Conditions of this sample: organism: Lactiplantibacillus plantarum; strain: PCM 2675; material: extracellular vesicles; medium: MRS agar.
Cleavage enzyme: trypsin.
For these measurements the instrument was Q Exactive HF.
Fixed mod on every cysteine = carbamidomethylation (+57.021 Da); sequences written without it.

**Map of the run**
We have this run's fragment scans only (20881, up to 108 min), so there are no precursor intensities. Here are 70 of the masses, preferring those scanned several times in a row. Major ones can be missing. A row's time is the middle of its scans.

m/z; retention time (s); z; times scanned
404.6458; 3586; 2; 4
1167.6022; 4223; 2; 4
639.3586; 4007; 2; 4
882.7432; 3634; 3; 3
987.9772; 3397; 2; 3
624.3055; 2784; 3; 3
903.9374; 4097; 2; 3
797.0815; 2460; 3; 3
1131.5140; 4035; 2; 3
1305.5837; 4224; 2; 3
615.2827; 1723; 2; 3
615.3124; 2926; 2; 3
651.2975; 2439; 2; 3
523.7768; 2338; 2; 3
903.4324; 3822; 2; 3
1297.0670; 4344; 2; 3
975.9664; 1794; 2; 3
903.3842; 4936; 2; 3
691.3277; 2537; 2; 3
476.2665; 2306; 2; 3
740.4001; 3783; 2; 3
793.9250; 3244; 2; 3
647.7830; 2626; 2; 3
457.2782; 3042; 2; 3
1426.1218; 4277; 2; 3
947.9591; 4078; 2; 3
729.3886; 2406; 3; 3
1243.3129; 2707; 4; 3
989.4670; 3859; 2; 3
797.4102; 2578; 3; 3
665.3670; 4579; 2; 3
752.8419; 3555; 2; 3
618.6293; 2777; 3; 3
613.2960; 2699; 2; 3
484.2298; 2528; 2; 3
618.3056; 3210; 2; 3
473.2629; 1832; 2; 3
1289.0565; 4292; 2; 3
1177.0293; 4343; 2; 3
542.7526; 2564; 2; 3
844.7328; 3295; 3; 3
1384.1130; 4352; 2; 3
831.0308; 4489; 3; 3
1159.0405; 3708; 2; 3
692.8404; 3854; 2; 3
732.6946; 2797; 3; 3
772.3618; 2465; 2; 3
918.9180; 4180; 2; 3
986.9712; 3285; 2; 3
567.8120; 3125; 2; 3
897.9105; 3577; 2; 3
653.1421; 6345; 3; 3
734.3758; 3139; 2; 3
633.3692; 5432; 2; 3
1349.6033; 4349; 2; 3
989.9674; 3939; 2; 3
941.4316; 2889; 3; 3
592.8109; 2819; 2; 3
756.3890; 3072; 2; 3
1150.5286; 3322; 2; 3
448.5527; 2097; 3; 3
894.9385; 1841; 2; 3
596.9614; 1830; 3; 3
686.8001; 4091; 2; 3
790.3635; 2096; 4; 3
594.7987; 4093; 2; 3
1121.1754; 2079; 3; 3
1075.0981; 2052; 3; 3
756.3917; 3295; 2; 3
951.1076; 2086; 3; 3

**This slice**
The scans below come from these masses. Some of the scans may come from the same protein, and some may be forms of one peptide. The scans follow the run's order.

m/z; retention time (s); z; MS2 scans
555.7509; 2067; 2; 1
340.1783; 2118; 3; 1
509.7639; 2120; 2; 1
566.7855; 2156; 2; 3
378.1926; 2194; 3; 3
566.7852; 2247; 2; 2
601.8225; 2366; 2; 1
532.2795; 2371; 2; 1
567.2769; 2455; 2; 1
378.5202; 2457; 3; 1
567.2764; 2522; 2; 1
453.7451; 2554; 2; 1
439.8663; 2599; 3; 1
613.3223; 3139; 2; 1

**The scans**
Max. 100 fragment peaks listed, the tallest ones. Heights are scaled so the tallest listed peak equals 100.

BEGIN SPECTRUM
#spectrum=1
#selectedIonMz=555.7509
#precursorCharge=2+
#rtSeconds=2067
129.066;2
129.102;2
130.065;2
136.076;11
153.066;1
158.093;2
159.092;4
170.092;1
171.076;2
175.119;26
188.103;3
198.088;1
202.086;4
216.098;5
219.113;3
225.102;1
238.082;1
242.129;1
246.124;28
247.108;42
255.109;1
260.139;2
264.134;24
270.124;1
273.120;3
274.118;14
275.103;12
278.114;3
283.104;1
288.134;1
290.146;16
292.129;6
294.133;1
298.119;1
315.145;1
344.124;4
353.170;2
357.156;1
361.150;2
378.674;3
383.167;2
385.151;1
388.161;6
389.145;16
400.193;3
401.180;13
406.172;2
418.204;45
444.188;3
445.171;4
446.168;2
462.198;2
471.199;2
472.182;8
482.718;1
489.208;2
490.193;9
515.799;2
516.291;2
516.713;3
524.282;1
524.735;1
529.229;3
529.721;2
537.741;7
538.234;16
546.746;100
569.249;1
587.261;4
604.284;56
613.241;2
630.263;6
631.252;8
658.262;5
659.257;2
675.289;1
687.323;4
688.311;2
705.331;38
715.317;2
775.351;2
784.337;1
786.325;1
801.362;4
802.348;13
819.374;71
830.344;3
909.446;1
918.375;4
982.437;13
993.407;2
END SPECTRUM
Annotated peaks: y1 +R 175.119; y2 +N(+0.98) 290.146; y3 +Q 418.204; y4 +W 604.284; y5 +T 705.331; y5^2 353.170; y6 +N 819.374; y7 +Y 982.437; b2 +QY 292.129; b3 +N 406.172; y1-NH3 158.093; y2-NH3 273.120; y3-H2O 400.193; y3-NH3 401.180; y4-NH3 587.261; y4-NH3^2 294.133; y5-H2O 687.323; y5-NH3 688.311; y6-H2O 801.362; y6-NH3 802.348; y7-H2O^2 482.718; b2-H2O 274.118; b2-NH3 275.103; b3-H2O 388.161; b3-NH3 389.145; b4-H2O 489.208; b4-NH3 490.193; b5-H2O 675.289; b7-H2O 918.375; a2 264.134; precursor-H2O^2 546.746; int. NT-CO 188.103; int. NT-H2O 198.088; int. NT 216.098; int. TW-CO 260.139; int. TW-H2O 270.124; int. YN 278.114; int. TW 288.134; int. WQ 315.145; imm Y 136.076; imm W 159.092
Rank 1: QYNTWQN(+0.98)R
Conf.: confident
Runners-up: n/a
Protein: L,D-transpeptidase family protein (JH395_10525, A0A151G4D3, Lactiplantibacillus plantarum)

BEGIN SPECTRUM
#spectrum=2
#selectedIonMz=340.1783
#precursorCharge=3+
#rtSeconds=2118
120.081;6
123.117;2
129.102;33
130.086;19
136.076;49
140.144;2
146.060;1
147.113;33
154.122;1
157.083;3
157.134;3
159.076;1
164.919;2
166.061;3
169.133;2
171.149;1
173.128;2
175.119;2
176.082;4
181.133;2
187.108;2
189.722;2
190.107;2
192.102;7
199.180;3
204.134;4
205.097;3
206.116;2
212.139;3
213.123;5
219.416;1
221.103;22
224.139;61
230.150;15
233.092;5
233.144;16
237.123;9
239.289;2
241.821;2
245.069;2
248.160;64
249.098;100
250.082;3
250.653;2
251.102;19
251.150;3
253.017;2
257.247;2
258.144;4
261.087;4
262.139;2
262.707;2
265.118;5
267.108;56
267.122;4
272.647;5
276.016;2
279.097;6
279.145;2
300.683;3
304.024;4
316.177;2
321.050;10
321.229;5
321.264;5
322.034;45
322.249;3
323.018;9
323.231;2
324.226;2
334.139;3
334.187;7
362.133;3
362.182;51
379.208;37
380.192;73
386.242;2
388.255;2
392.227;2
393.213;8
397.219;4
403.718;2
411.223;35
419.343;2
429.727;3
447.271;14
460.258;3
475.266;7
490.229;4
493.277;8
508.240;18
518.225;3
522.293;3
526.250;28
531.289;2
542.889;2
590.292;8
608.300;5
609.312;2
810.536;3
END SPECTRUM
Annotated peaks: y1 +K 147.113; y2 +T 248.160; y3 +Y 411.223; y3^2 206.116; y4 +D 526.250; b2 +EH 267.108; b3 +L 380.192; b4 +I 493.277; b5 +D 608.300; y1-H2O 129.102; y1-NH3 130.086; y2-H2O 230.150; y3-H2O 393.213; y4-H2O 508.240; b2-H2O 249.098; b3-H2O 362.182; b4-H2O 475.266; b5-H2O 590.292; int. YT-CO 237.123; int. DY-CO 251.102; int. HL 251.150; int. YT 265.118; int. DY 279.097; imm Y 136.076
Rank 1: EHLIDYTK
Conf.: confident
Runners-up: n/a
Protein: L,D-transpeptidase family protein (JH395_10525, A0A151G4D3, Lactiplantibacillus plantarum)

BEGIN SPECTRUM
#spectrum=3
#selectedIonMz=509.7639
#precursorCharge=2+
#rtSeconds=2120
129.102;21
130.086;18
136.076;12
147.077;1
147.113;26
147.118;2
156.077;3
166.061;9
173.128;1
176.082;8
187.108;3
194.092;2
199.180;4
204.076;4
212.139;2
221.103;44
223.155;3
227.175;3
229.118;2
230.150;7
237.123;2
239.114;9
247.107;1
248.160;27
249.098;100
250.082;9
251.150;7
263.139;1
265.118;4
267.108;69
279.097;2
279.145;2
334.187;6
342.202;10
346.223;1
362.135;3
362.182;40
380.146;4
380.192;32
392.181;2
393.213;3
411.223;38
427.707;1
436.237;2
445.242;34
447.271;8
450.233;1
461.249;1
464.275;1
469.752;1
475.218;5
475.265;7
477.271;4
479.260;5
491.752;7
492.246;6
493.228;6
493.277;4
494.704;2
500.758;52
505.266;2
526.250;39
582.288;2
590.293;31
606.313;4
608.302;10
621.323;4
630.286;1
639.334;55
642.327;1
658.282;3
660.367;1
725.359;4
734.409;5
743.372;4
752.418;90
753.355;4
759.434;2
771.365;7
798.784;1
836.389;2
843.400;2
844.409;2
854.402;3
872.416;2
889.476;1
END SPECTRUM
The same neutral mass as scan 2, at another charge and at about the same time. Shared peaks include scan 2's b2, b3, b4, b5, y1, y2, y3 and y4.
Annotated peaks: y1 +K 147.113; y2 +T 248.160; y3 +Y 411.223; y4 +D 526.250; y5 +I 639.334; y6 +L 752.418; y7 +H 889.476; y7^2 445.242; b2 +EH 267.108; b3 +L 380.192; b4 +I 493.277; b5 +D 608.302; b6 +Y 771.365; b7 +T 872.416; y1-H2O 129.102; y1-NH3 130.086; y2-H2O 230.150; y3-H2O 393.213; y5-H2O 621.323; y6-H2O 734.409; y7-H2O^2 436.237; b2-H2O 249.098; b3-H2O 362.182; b4-H2O 475.265; b5-H2O 590.293; b6-H2O 753.355; b7-H2O 854.402; b7-H2O^2 427.707; a2 239.114; a6 743.372; precursor-H2O^2 500.758; int. LI-CO 199.180; int. HL-CO 223.155; int. LI 227.175; int. ID 229.118; int. YT-CO 237.123; int. YT-H2O 247.107; int. HL 251.150; int. YT 265.118; int. DY 279.097; int. LID 342.202; int. DYT-H2O 362.135; int. DYT 380.146; int. IDY 392.181; int. HLID 479.260; int. IDYT 493.228; int. LIDY 505.266; imm Y 136.076
Rank 1: EHLIDYTK
Conf.: confident
Runners-up: n/a
Protein: L,D-transpeptidase family protein (JH395_10525, A0A151G4D3, Lactiplantibacillus plantarum)

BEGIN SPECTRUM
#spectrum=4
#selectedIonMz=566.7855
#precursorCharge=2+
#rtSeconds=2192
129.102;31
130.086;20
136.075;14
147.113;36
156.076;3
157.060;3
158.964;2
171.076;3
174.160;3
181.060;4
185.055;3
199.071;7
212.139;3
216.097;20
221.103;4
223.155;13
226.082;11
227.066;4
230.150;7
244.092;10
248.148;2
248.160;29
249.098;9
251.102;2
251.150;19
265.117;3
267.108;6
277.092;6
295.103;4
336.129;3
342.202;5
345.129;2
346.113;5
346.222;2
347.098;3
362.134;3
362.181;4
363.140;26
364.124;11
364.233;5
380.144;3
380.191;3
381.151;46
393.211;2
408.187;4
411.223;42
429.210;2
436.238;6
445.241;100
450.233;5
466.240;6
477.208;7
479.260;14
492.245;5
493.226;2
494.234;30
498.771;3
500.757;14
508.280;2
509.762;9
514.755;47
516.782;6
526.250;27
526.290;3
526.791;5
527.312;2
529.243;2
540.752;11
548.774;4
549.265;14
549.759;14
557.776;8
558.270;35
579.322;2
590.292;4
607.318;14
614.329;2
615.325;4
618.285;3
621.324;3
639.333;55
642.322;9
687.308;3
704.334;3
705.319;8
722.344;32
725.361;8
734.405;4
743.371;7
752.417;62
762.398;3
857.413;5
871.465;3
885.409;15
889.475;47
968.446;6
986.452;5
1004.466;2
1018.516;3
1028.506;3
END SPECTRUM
Relative to scan 3, the neutral mass is about 114.04 Da heavier. The peaks in common include that scan's y1, y2, y3, y4, y5, y6, y7 and y7^2. Moved by the same mass: scan 3's b2 to 381.151 (b3 here), b3 to 494.234 (b4 here), b4 to 607.318 (b5 here), b5 to 722.344 (b6 here), b6 to 885.409 (b7 here).
Annotated peaks: y1 +K 147.113; y2 +T 248.160; y3 +Y 411.223; y4 +D 526.250; y5 +I 639.333; y6 +L 752.417; y7 +H 889.475; y7^2 445.241; y8 +E 1018.516; y8^2 509.762; b2 +NE 244.092; b3 +H 381.151; b4 +L 494.234; b5 +I 607.318; b6 +D 722.344; b7 +Y 885.409; b8 +T 986.452; y1-H2O 129.102; y1-NH3 130.086; y2-H2O 230.150; y3-H2O 393.211; y5-H2O 621.324; y6-H2O 734.405; y7-H2O 871.465; y7-H2O^2 436.238; y8-H2O^2 500.757; b2-H2O 226.082; b2-NH3 227.066; b3-H2O 363.140; b3-NH3 364.124; b4-NH3 477.208; b5-NH3 590.292; b6-H2O 704.334; b6-NH3 705.319; b8-H2O 968.446; a2 216.097; a4 466.240; a5 579.322; a7 857.413; precursor-H2O^2 557.776; precursor-NH3^2 558.270; int. HL-CO 223.155; int. EH-H2O 249.098; int. HL 251.150; int. YT 265.117; int. EH 267.108; int. LID 342.202; int. DYT-H2O 362.134; int. EHL-H2O 362.181; int. HLI 364.233; int. DYT 380.144; int. EHL 380.191; int. HLID 479.260; int. IDYT 493.226; imm Y 136.075
Rank 1: NEHLIDYTK
Conf.: confident
Runners-up: n/a
Protein: L,D-transpeptidase family protein (JH395_10525, A0A151G4D3, Lactiplantibacillus plantarum)

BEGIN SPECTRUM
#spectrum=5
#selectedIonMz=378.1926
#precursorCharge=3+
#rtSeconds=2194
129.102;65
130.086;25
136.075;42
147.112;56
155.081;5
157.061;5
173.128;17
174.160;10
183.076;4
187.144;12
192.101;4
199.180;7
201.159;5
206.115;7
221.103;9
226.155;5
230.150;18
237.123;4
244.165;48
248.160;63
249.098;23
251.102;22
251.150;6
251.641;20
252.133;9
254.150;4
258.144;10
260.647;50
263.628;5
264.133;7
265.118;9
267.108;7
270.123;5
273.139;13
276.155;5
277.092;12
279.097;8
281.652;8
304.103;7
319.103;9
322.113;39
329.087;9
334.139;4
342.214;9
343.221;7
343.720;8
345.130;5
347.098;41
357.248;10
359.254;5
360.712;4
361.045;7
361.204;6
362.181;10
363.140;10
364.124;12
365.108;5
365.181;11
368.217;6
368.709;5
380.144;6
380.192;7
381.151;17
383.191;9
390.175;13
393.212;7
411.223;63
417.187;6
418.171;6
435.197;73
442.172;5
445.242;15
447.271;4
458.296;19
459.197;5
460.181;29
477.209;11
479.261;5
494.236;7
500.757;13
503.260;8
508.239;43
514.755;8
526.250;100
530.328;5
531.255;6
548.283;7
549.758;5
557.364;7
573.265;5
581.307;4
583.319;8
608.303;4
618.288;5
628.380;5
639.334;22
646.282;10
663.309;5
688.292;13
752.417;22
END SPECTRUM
Same neutral mass as scan 4, in a different charge state and at about the same time. The peaks in common include scan 4's b4, y1, y2, y3, y4, y5, y6 and y7^2.
Annotated peaks: y1 +K 147.112; y2 +T 248.160; y3 +Y 411.223; y3^2 206.115; y4 +D 526.250; y4^2 263.628; y5 +I 639.334; y6 +L 752.417; y7^2 +H 445.242; b3 +NEH 381.151; b4 +L 494.236; y1-H2O 129.102; y1-NH3 130.086; y2-H2O 230.150; y3-H2O 393.212; y4-H2O 508.239; y8-H2O^2 500.757; b3-H2O 363.140; b3-NH3 364.124; b4-NH3 477.209; int. EHL-H2O 362.181; int. DYT 380.144; int. EHL 380.192; int. HLID 479.261; imm Y 136.075
Rank 1: NEHLIDYTK
Conf.: confident
Runners-up: n/a
Protein: L,D-transpeptidase family protein (JH395_10525, A0A151G4D3, Lactiplantibacillus plantarum)

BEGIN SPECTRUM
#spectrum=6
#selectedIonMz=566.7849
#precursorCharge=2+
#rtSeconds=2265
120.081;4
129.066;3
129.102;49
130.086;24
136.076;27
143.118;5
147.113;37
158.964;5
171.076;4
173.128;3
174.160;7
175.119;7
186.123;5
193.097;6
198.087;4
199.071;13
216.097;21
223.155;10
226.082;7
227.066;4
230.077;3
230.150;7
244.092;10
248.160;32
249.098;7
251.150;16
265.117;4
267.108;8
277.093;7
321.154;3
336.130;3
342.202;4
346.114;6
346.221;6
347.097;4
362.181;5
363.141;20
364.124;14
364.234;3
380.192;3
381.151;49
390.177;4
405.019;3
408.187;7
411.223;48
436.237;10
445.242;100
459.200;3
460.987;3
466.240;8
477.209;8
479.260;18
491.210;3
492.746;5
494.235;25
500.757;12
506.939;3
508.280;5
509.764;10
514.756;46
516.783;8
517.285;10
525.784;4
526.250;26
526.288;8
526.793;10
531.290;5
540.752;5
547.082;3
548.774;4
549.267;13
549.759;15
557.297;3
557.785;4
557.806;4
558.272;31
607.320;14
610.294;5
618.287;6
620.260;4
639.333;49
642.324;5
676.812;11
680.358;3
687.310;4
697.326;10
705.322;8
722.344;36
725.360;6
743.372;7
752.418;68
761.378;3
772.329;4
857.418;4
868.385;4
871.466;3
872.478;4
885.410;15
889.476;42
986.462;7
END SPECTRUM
Same neutral mass as scan 5, at another charge. Recurring here: scan 5's b4, y1, y2, y3, y4, y5, y6 and y7^2.
Annotated peaks: y1 +K 147.113; y2 +T 248.160; y3 +Y 411.223; y4 +D 526.250; y5 +I 639.333; y6 +L 752.418; y7 +H 889.476; y7^2 445.242; y8^2 +E 509.764; b2 +NE 244.092; b3 +H 381.151; b4 +L 494.235; b5 +I 607.320; b6 +D 722.344; b7 +Y 885.410; b8 +T 986.462; y1-H2O 129.102; y1-NH3 130.086; y2-H2O 230.150; y7-H2O 871.466; y7-H2O^2 436.237; y8-H2O^2 500.757; b2-H2O 226.082; b2-NH3 227.066; b3-H2O 363.141; b3-NH3 364.124; b4-NH3 477.209; b6-NH3 705.322; b7-NH3 868.385; a2 216.097; a4 466.240; a7 857.418; precursor-H2O^2 557.785; precursor-NH3^2 558.272; int. HL-CO 223.155; int. EH-H2O 249.098; int. HL 251.150; int. YT 265.117; int. EH 267.108; int. LID 342.202; int. EHL-H2O 362.181; int. HLI 364.234; int. EHL 380.192; int. HLID 479.260; imm Y 136.076
Rank 1: NEHLIDYTK
Conf.: confident
Runners-up: n/a
Protein: L,D-transpeptidase family protein (JH395_10525, A0A151G4D3, Lactiplantibacillus plantarum)

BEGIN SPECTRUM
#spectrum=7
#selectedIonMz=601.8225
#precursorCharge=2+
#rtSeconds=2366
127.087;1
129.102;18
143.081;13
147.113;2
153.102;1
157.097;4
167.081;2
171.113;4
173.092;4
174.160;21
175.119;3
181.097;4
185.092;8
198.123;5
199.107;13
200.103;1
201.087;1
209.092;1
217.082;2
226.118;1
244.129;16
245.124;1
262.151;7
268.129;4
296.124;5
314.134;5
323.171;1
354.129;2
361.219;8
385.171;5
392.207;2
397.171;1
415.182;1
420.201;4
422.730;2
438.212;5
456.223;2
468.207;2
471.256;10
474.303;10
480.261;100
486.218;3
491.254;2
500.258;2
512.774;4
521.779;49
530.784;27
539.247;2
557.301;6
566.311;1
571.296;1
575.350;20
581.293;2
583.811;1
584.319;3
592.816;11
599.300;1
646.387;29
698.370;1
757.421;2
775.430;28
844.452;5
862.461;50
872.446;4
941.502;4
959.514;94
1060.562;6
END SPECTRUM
Annotated peaks: y1 +R 175.119; y2 +S 262.151; y3 +V 361.219; y4 +L 474.303; y5 +T 575.350; y6 +A 646.387; y7 +E 775.430; y8 +S 862.461; y9 +P 959.514; y9^2 480.261; y10 +T 1060.562; y10^2 530.784; b2 +AA 143.081; b3 +T 244.129; y2-NH3 245.124; y7-H2O 757.421; y8-H2O 844.452; y8-H2O^2 422.730; y9-H2O^2 471.256; y10-H2O^2 521.779; y11-H2O^2 557.301; b3-H2O 226.118; b4-H2O 323.171; b6-H2O 539.247; precursor-H2O^2 592.816; int. PS-CO 157.097; int. PS-H2O 167.081; int. TP-CO 171.113; int. AT 173.092; int. TP-H2O 181.097; int. PS 185.092; int. TP 199.107; int. EA 201.087; int. SE 217.082; int. PSE-H2O 296.124; int. PSE 314.134; int. PSEA 385.171; int. TPSE 415.182; int. PSEAT 486.218; int. PSEATL 599.300
Rank 1: AATPSEATLVSR
Conf.: confident
Runners-up: n/a
Protein: L,D-transpeptidase family protein (JH395_10525, A0A151G4D3, Lactiplantibacillus plantarum)

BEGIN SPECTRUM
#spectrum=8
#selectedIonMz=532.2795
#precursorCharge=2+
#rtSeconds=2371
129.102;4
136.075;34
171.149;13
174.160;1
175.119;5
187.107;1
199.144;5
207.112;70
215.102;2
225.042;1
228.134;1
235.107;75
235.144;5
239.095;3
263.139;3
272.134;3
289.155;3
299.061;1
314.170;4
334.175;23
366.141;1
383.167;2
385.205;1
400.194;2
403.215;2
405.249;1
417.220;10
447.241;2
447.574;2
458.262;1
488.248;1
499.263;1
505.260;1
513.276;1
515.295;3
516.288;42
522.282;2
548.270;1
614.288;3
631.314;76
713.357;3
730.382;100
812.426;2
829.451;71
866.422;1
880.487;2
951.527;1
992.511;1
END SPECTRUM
Annotated peaks: y1 +R 175.119; y3 +QN 417.220; y4 +V 516.288; y5 +D 631.314; y6 +V 730.382; y7 +V 829.451; y8 +Y 992.511; b2 +AY 235.107; b3 +V 334.175; b5 +VD 548.270; y2-NH3 272.134; y3-NH3 400.194; y4-NH3 499.263; y5-NH3 614.288; y6-NH3 713.357; y7-NH3 812.426; y8-NH3^2 488.248; a2 207.112; int. VV-CO 171.149; int. VD-CO 187.107; int. VV 199.144; int. VD 215.102; int. VQ 228.134; int. YV-CO 235.144; int. YV 263.139; int. VVD 314.170; imm Y 136.075
Rank 1: AYVVDVQNR
Conf.: confident
Runners-up: n/a
Protein: L,D-transpeptidase family protein (JH395_10525, A0A151G4D3, Lactiplantibacillus plantarum)

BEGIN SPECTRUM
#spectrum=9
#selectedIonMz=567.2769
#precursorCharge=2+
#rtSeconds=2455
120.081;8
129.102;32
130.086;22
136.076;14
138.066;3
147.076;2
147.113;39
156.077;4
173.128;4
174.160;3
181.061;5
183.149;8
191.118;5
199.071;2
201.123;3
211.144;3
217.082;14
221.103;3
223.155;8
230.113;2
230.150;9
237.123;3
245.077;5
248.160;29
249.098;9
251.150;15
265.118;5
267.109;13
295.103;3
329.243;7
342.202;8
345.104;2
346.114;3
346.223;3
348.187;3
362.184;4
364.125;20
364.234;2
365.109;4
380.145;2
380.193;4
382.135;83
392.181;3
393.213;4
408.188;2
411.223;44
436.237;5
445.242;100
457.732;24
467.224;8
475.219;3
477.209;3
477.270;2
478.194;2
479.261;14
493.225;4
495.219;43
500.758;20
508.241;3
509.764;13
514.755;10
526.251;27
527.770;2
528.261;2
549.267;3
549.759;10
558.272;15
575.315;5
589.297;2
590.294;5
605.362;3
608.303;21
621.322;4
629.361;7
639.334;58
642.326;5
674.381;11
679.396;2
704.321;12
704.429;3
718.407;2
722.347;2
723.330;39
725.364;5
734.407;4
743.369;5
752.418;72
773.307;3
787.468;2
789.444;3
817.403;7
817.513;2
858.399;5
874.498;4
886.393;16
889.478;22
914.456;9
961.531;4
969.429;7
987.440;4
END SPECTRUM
Against scan 4, this peptide measures about 0.98 Da heavier. Shared peaks include scan 4's y2, y3, y4, y5, y6, y7, y7^2 and y8^2. Shifted by that mass: scan 4's b2 to 245.077, b3 to 382.135, b4 to 495.219, b5 to 608.303, b6 to 723.330.
Annotated peaks: y1 +K 147.113; y2 +T 248.160; y3 +Y 411.223; y4 +D 526.251; y5 +I 639.334; y6 +L 752.418; y7 +H 889.478; y7^2 445.242; y8^2 +E 509.764; b2 +N(+0.98)E 245.077; b3 +H 382.135; b4 +L 495.219; b5 +I 608.303; b6 +D 723.330; b7 +Y 886.393; b8 +T 987.440; y1-H2O 129.102; y1-NH3 130.086; y2-H2O 230.150; y3-H2O 393.213; y4-H2O 508.241; y5-H2O 621.322; y6-H2O 734.407; y7-H2O^2 436.237; y8-H2O^2 500.758; b3-H2O 364.125; b3-NH3 365.109; b4-H2O 477.209; b4-NH3 478.194; b5-H2O 590.294; b8-H2O 969.429; a2 217.082; a4 467.224; a7 858.399; precursor-H2O^2 558.272; int. HL-CO 223.155; int. YT-CO 237.123; int. EH-H2O 249.098; int. HL 251.150; int. YT 265.118; int. EH 267.109; int. LID 342.202; int. EHL-H2O 362.184; int. HLI 364.234; int. DYT 380.145; int. EHL 380.193; int. IDY 392.181; int. HLID 479.261; imm Y 136.076
Rank 1: N(+0.98)EHLIDYTK
Conf.: confident
Runners-up: n/a
Protein: L,D-transpeptidase family protein (JH395_10525, A0A151G4D3, Lactiplantibacillus plantarum)

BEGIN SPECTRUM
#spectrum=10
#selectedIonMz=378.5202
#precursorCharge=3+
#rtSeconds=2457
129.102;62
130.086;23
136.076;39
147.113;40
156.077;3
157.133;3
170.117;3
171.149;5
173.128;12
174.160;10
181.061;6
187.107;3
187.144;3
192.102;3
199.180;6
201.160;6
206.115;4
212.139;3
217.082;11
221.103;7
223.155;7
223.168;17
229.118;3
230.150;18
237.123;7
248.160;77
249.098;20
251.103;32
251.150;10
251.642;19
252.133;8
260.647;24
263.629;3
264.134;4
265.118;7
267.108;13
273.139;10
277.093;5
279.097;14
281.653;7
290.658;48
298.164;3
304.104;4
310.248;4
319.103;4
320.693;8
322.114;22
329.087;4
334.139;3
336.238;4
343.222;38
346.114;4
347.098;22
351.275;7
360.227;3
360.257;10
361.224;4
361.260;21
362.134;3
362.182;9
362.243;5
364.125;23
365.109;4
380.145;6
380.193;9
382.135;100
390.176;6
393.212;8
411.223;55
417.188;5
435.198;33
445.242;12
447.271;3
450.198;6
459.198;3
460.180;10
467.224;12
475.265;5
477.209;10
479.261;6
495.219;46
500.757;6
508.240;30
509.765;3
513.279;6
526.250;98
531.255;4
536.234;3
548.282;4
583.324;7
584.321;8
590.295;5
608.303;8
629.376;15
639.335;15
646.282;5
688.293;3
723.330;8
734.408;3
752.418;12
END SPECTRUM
Same neutral mass as scan 9, in a different charge state and at about the same time. Shared peaks include scan 9's y1, y2, y3, y4, y5, y6, y7^2 and y8^2.
Annotated peaks: y1 +K 147.113; y2 +T 248.160; y3 +Y 411.223; y3^2 206.115; y4 +D 526.250; y4^2 263.629; y5 +I 639.335; y6 +L 752.418; y7^2 +H 445.242; y8^2 +E 509.765; b3 +N(+0.98)EH 382.135; b4 +L 495.219; b5 +I 608.303; b6 +D 723.330; y1-H2O 129.102; y1-NH3 130.086; y2-H2O 230.150; y3-H2O 393.212; y4-H2O 508.240; y6-H2O 734.408; y8-H2O^2 500.757; b3-H2O 364.125; b3-NH3 365.109; b4-H2O 477.209; b5-H2O 590.295; a2 217.082; a4 467.224; int. HL-CO 223.155; int. ID 229.118; int. YT-CO 237.123; int. EH-H2O 249.098; int. DY-CO 251.103; int. HL 251.150; int. YT 265.118; int. EH 267.108; int. DY 279.097; int. DYT-H2O 362.134; int. EHL-H2O 362.182; int. DYT 380.145; int. EHL 380.193; int. HLID 479.261; imm Y 136.076
Rank 1: N(+0.98)EHLIDYTK
Conf.: confident
Runners-up: n/a
Protein: L,D-transpeptidase family protein (JH395_10525, A0A151G4D3, Lactiplantibacillus plantarum)

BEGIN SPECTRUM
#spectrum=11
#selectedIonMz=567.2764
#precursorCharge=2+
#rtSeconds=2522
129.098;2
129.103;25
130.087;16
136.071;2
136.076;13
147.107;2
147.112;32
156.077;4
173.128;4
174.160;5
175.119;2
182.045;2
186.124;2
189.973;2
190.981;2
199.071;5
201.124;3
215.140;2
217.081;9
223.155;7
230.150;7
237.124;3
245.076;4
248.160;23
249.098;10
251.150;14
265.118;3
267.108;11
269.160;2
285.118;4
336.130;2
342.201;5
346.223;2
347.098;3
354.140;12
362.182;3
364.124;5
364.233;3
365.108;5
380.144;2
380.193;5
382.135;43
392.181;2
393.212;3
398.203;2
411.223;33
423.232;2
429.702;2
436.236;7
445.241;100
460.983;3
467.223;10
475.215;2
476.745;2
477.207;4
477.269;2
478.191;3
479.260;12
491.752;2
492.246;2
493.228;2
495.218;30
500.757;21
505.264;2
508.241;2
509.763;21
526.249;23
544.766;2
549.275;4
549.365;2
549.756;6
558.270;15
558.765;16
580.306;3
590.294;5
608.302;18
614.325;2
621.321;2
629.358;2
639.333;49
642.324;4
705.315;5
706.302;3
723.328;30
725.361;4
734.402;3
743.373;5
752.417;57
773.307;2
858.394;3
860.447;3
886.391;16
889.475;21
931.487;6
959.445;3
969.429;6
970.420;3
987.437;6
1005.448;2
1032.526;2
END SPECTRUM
The same neutral mass as scan 10, in a different charge state. Recurring here: that scan's y1, y2, y3, y4, y5, y6, y7^2 and y8^2.
Annotated peaks: y1 +K 147.112; y2 +T 248.160; y3 +Y 411.223; y4 +D 526.249; y5 +I 639.333; y6 +L 752.417; y7 +H 889.475; y7^2 445.241; y8^2 +E 509.763; b2 +N(+0.98)E 245.076; b3 +H 382.135; b4 +L 495.218; b5 +I 608.302; b6 +D 723.328; b7 +Y 886.391; b8 +T 987.437; y1-H2O 129.103; y1-NH3 130.087; y2-H2O 230.150; y3-H2O 393.212; y4-H2O 508.241; y5-H2O 621.321; y6-H2O 734.402; y7-H2O^2 436.236; y8-H2O^2 500.757; b3-H2O 364.124; b3-NH3 365.108; b4-H2O 477.207; b4-NH3 478.191; b5-H2O 590.294; b6-H2O 705.315; b6-NH3 706.302; b8-H2O 969.429; b8-NH3 970.420; a2 217.081; a3 354.140; a4 467.223; a5 580.306; a7 858.394; a8 959.445; precursor-H2O^2 558.270; precursor-NH3^2 558.765; int. HL-CO 223.155; int. YT-CO 237.124; int. EH-H2O 249.098; int. HL 251.150; int. YT 265.118; int. EH 267.108; int. LID 342.201; int. EHL-H2O 362.182; int. HLI 364.233; int. DYT 380.144; int. EHL 380.193; int. IDY 392.181; int. HLID 479.260; int. IDYT 493.228; int. LIDY 505.264; imm Y 136.076
Rank 1: N(+0.98)EHLIDYTK
Conf.: confident
Runners-up: n/a
Protein: L,D-transpeptidase family protein (JH395_10525, A0A151G4D3, Lactiplantibacillus plantarum)

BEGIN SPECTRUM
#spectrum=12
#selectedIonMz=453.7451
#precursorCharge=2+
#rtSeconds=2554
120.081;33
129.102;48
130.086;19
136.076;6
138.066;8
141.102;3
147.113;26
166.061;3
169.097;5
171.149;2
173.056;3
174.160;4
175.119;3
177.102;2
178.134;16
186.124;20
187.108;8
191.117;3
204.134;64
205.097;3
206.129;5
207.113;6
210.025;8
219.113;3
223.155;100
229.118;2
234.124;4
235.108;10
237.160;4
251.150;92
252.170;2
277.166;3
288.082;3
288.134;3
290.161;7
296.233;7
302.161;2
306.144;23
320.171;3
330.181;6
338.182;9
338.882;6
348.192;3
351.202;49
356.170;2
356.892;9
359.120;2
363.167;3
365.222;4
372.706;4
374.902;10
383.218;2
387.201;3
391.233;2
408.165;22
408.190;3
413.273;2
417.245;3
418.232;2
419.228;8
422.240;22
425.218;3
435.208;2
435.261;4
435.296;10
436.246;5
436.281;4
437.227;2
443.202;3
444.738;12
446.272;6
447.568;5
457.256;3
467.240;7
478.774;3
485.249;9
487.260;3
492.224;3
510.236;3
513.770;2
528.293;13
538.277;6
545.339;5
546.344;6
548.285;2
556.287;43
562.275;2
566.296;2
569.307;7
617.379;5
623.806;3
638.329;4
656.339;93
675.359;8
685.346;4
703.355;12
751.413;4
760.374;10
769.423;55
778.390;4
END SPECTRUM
Annotated peaks: y1 +K 147.113; y2 +G 204.134; y3 +F 351.202; y4 +A 422.240; y5 +F 569.307; y6 +S 656.339; y7 +L 769.423; b2 +HL 251.150; b3 +S 338.182; b4 +F 485.249; b5 +A 556.287; b6 +F 703.355; b7 +G 760.374; y1-H2O 129.102; y1-NH3 130.086; y2-H2O 186.124; y2-NH3 187.108; y6-H2O 638.329; y7-H2O 751.413; b3-H2O 320.171; b4-H2O 467.240; b4-H2O^2 234.124; b5-H2O 538.277; b6-H2O 685.346; a2 223.155; a4 457.256; a5 528.293; a6 675.359; precursor-H2O^2 444.738; int. FG-CO 177.102; int. FA-CO 191.117; int. FG 205.097; int. SF-CO 207.113; int. FA 219.113; int. SF 235.108; int. SFA-H2O 288.134; int. SFA 306.144; int. LSF-H2O 330.181; int. LSF 348.192; int. LSFA 419.228; imm F 120.081
Rank 1: HLSFAFGK
Conf.: confident
Runners-up: n/a
Protein: L,D-transpeptidase family protein (JH395_10525, A0A151G4D3, Lactiplantibacillus plantarum)

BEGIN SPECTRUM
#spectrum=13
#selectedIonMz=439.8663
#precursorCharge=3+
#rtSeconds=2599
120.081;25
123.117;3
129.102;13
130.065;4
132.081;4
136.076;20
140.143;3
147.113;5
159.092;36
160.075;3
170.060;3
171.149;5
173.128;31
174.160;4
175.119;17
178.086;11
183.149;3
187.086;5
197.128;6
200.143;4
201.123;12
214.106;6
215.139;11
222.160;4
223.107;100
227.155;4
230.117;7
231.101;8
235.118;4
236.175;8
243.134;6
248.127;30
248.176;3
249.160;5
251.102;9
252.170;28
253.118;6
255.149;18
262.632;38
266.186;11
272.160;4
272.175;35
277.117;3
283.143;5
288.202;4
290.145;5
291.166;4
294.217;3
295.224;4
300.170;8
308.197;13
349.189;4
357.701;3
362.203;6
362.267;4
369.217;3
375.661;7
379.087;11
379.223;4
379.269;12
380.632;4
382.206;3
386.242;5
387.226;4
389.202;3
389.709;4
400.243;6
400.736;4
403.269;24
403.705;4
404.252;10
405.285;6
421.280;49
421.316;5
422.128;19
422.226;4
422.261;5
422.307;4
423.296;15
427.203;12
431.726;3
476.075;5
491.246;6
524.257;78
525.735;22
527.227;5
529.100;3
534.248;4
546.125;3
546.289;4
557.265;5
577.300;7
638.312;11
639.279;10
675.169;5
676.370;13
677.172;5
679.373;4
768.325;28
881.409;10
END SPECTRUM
Annotated peaks: y1 +R 175.119; y2 +D 290.145; y3 +H 427.203; y3^2 214.106; y4 +P 524.257; y4^2 262.632; y5 +D 639.279; y6 +E 768.325; y7 +I 881.409; y8^2 +W 534.248; b2 +SY 251.102; y6-H2O^2 375.661; y8-NH3^2 525.735; a2 223.107; imm Y 136.076; imm W 159.092
Rank 1: SYWIEDPHDR
Conf.: confident
Runners-up: n/a
Protein: L,D-transpeptidase family protein (JH395_10525, A0A151G4D3, Lactiplantibacillus plantarum)

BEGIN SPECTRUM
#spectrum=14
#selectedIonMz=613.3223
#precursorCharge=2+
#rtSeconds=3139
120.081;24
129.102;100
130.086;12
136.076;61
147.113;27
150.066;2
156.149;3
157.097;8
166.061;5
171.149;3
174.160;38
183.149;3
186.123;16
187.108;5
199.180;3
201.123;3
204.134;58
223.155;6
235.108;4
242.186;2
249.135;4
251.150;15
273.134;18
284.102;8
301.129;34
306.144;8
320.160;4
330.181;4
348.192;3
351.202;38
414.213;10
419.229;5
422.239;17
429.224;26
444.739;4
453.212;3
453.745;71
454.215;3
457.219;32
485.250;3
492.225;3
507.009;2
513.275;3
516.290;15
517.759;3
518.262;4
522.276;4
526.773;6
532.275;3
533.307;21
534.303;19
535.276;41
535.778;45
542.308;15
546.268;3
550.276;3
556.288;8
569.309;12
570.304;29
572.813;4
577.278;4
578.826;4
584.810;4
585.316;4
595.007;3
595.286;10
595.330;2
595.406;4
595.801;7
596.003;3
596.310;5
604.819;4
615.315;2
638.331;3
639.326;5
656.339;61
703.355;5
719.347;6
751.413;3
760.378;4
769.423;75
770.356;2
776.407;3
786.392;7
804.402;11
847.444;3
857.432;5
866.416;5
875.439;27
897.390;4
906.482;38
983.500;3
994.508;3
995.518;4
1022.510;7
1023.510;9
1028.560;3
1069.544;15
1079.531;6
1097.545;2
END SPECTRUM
Against scan 12, this peptide measures about 319.15 Da heavier. Recurring here: scan 12's y1, y2, y3, y4, y5, y6 and y7. Moved by the same mass: that scan's b2 to 570.304 (b5 here), b4 to 804.402 (b7 here), b5 to 875.439 (b8 here), b6 to 1022.510 (b9 here), b7 to 1079.531 (b10 here).
Annotated peaks: y1 +K 147.113; y2 +G 204.134; y3 +F 351.202; y4 +A 422.239; y5 +F 569.309; y6 +S 656.339; y7 +L 769.423; y8 +H 906.482; y8^2 453.745; y9 +Y 1069.544; y9^2 535.276; y10^2 +V 584.810; b2 +GV 157.097; b3 +Y 320.160; b4 +H 457.219; b5 +L 570.304; b7 +SF 804.402; b8 +A 875.439; b9 +F 1022.510; b10 +G 1079.531; y1-NH3 130.086; y2-H2O 186.123; y2-NH3 187.108; y6-H2O 638.331; y7-H2O 751.413; y8-H2O^2 444.739; b6-H2O 639.326; b7-H2O 786.392; b8-H2O 857.432; a2 129.102; a4 429.224; a5 542.308; a7 776.407; a8 847.444; a9 994.508; int. LS 201.123; int. HL-CO 223.155; int. SF 235.108; int. HL 251.150; int. YH-CO 273.134; int. YH 301.129; int. SFA 306.144; int. LSF-H2O 330.181; int. LSF 348.192; int. YHL 414.213; int. LSFA 419.229; int. SFAF 453.212; int. HLSF 485.250; imm F 120.081; imm Y 136.076; y9^2 M+1 535.778; y10^2 M+1 585.316; a9 M+1 995.518; b9 M+1 1023.510
Rank 1: GVYHLSFAFGK
Conf.: confident
Runners-up: n/a
Protein: L,D-transpeptidase family protein (JH395_10525, A0A151G4D3, Lactiplantibacillus plantarum)

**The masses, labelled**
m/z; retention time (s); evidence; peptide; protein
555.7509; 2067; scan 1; QYNTWQN(+0.98)R; L,D-transpeptidase family protein (A0A151G4D3)
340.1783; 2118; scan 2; EHLIDYTK; L,D-transpeptidase family protein (A0A151G4D3)
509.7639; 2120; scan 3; EHLIDYTK; L,D-transpeptidase family protein (A0A151G4D3)
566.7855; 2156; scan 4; NEHLIDYTK; L,D-transpeptidase family protein (A0A151G4D3)
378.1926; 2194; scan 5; NEHLIDYTK; L,D-transpeptidase family protein (A0A151G4D3)
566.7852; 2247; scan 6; NEHLIDYTK; L,D-transpeptidase family protein (A0A151G4D3)
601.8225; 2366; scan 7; AATPSEATLVSR; L,D-transpeptidase family protein (A0A151G4D3)
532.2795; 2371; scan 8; AYVVDVQNR; L,D-transpeptidase family protein (A0A151G4D3)
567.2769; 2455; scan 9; N(+0.98)EHLIDYTK; L,D-transpeptidase family protein (A0A151G4D3)
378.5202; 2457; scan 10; N(+0.98)EHLIDYTK; L,D-transpeptidase family protein (A0A151G4D3)
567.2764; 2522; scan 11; N(+0.98)EHLIDYTK; L,D-transpeptidase family protein (A0A151G4D3)
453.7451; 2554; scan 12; HLSFAFGK; L,D-transpeptidase family protein (A0A151G4D3)
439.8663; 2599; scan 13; SYWIEDPHDR; L,D-transpeptidase family protein (A0A151G4D3)
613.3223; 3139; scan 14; GVYHLSFAFGK; L,D-transpeptidase family protein (A0A151G4D3)

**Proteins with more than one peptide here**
- Scans 1, 2, 3, 4, 5, 6, 7, 8, 9, 10, 11, 12, 13 and 14: 8 peptides of L,D-transpeptidase family protein (JH395_10525, A0A151G4D3, Lactiplantibacillus plantarum). These scans cover residues 123-134, 195-205, 223-240, 247-255 and 311-319 of its 325 residues.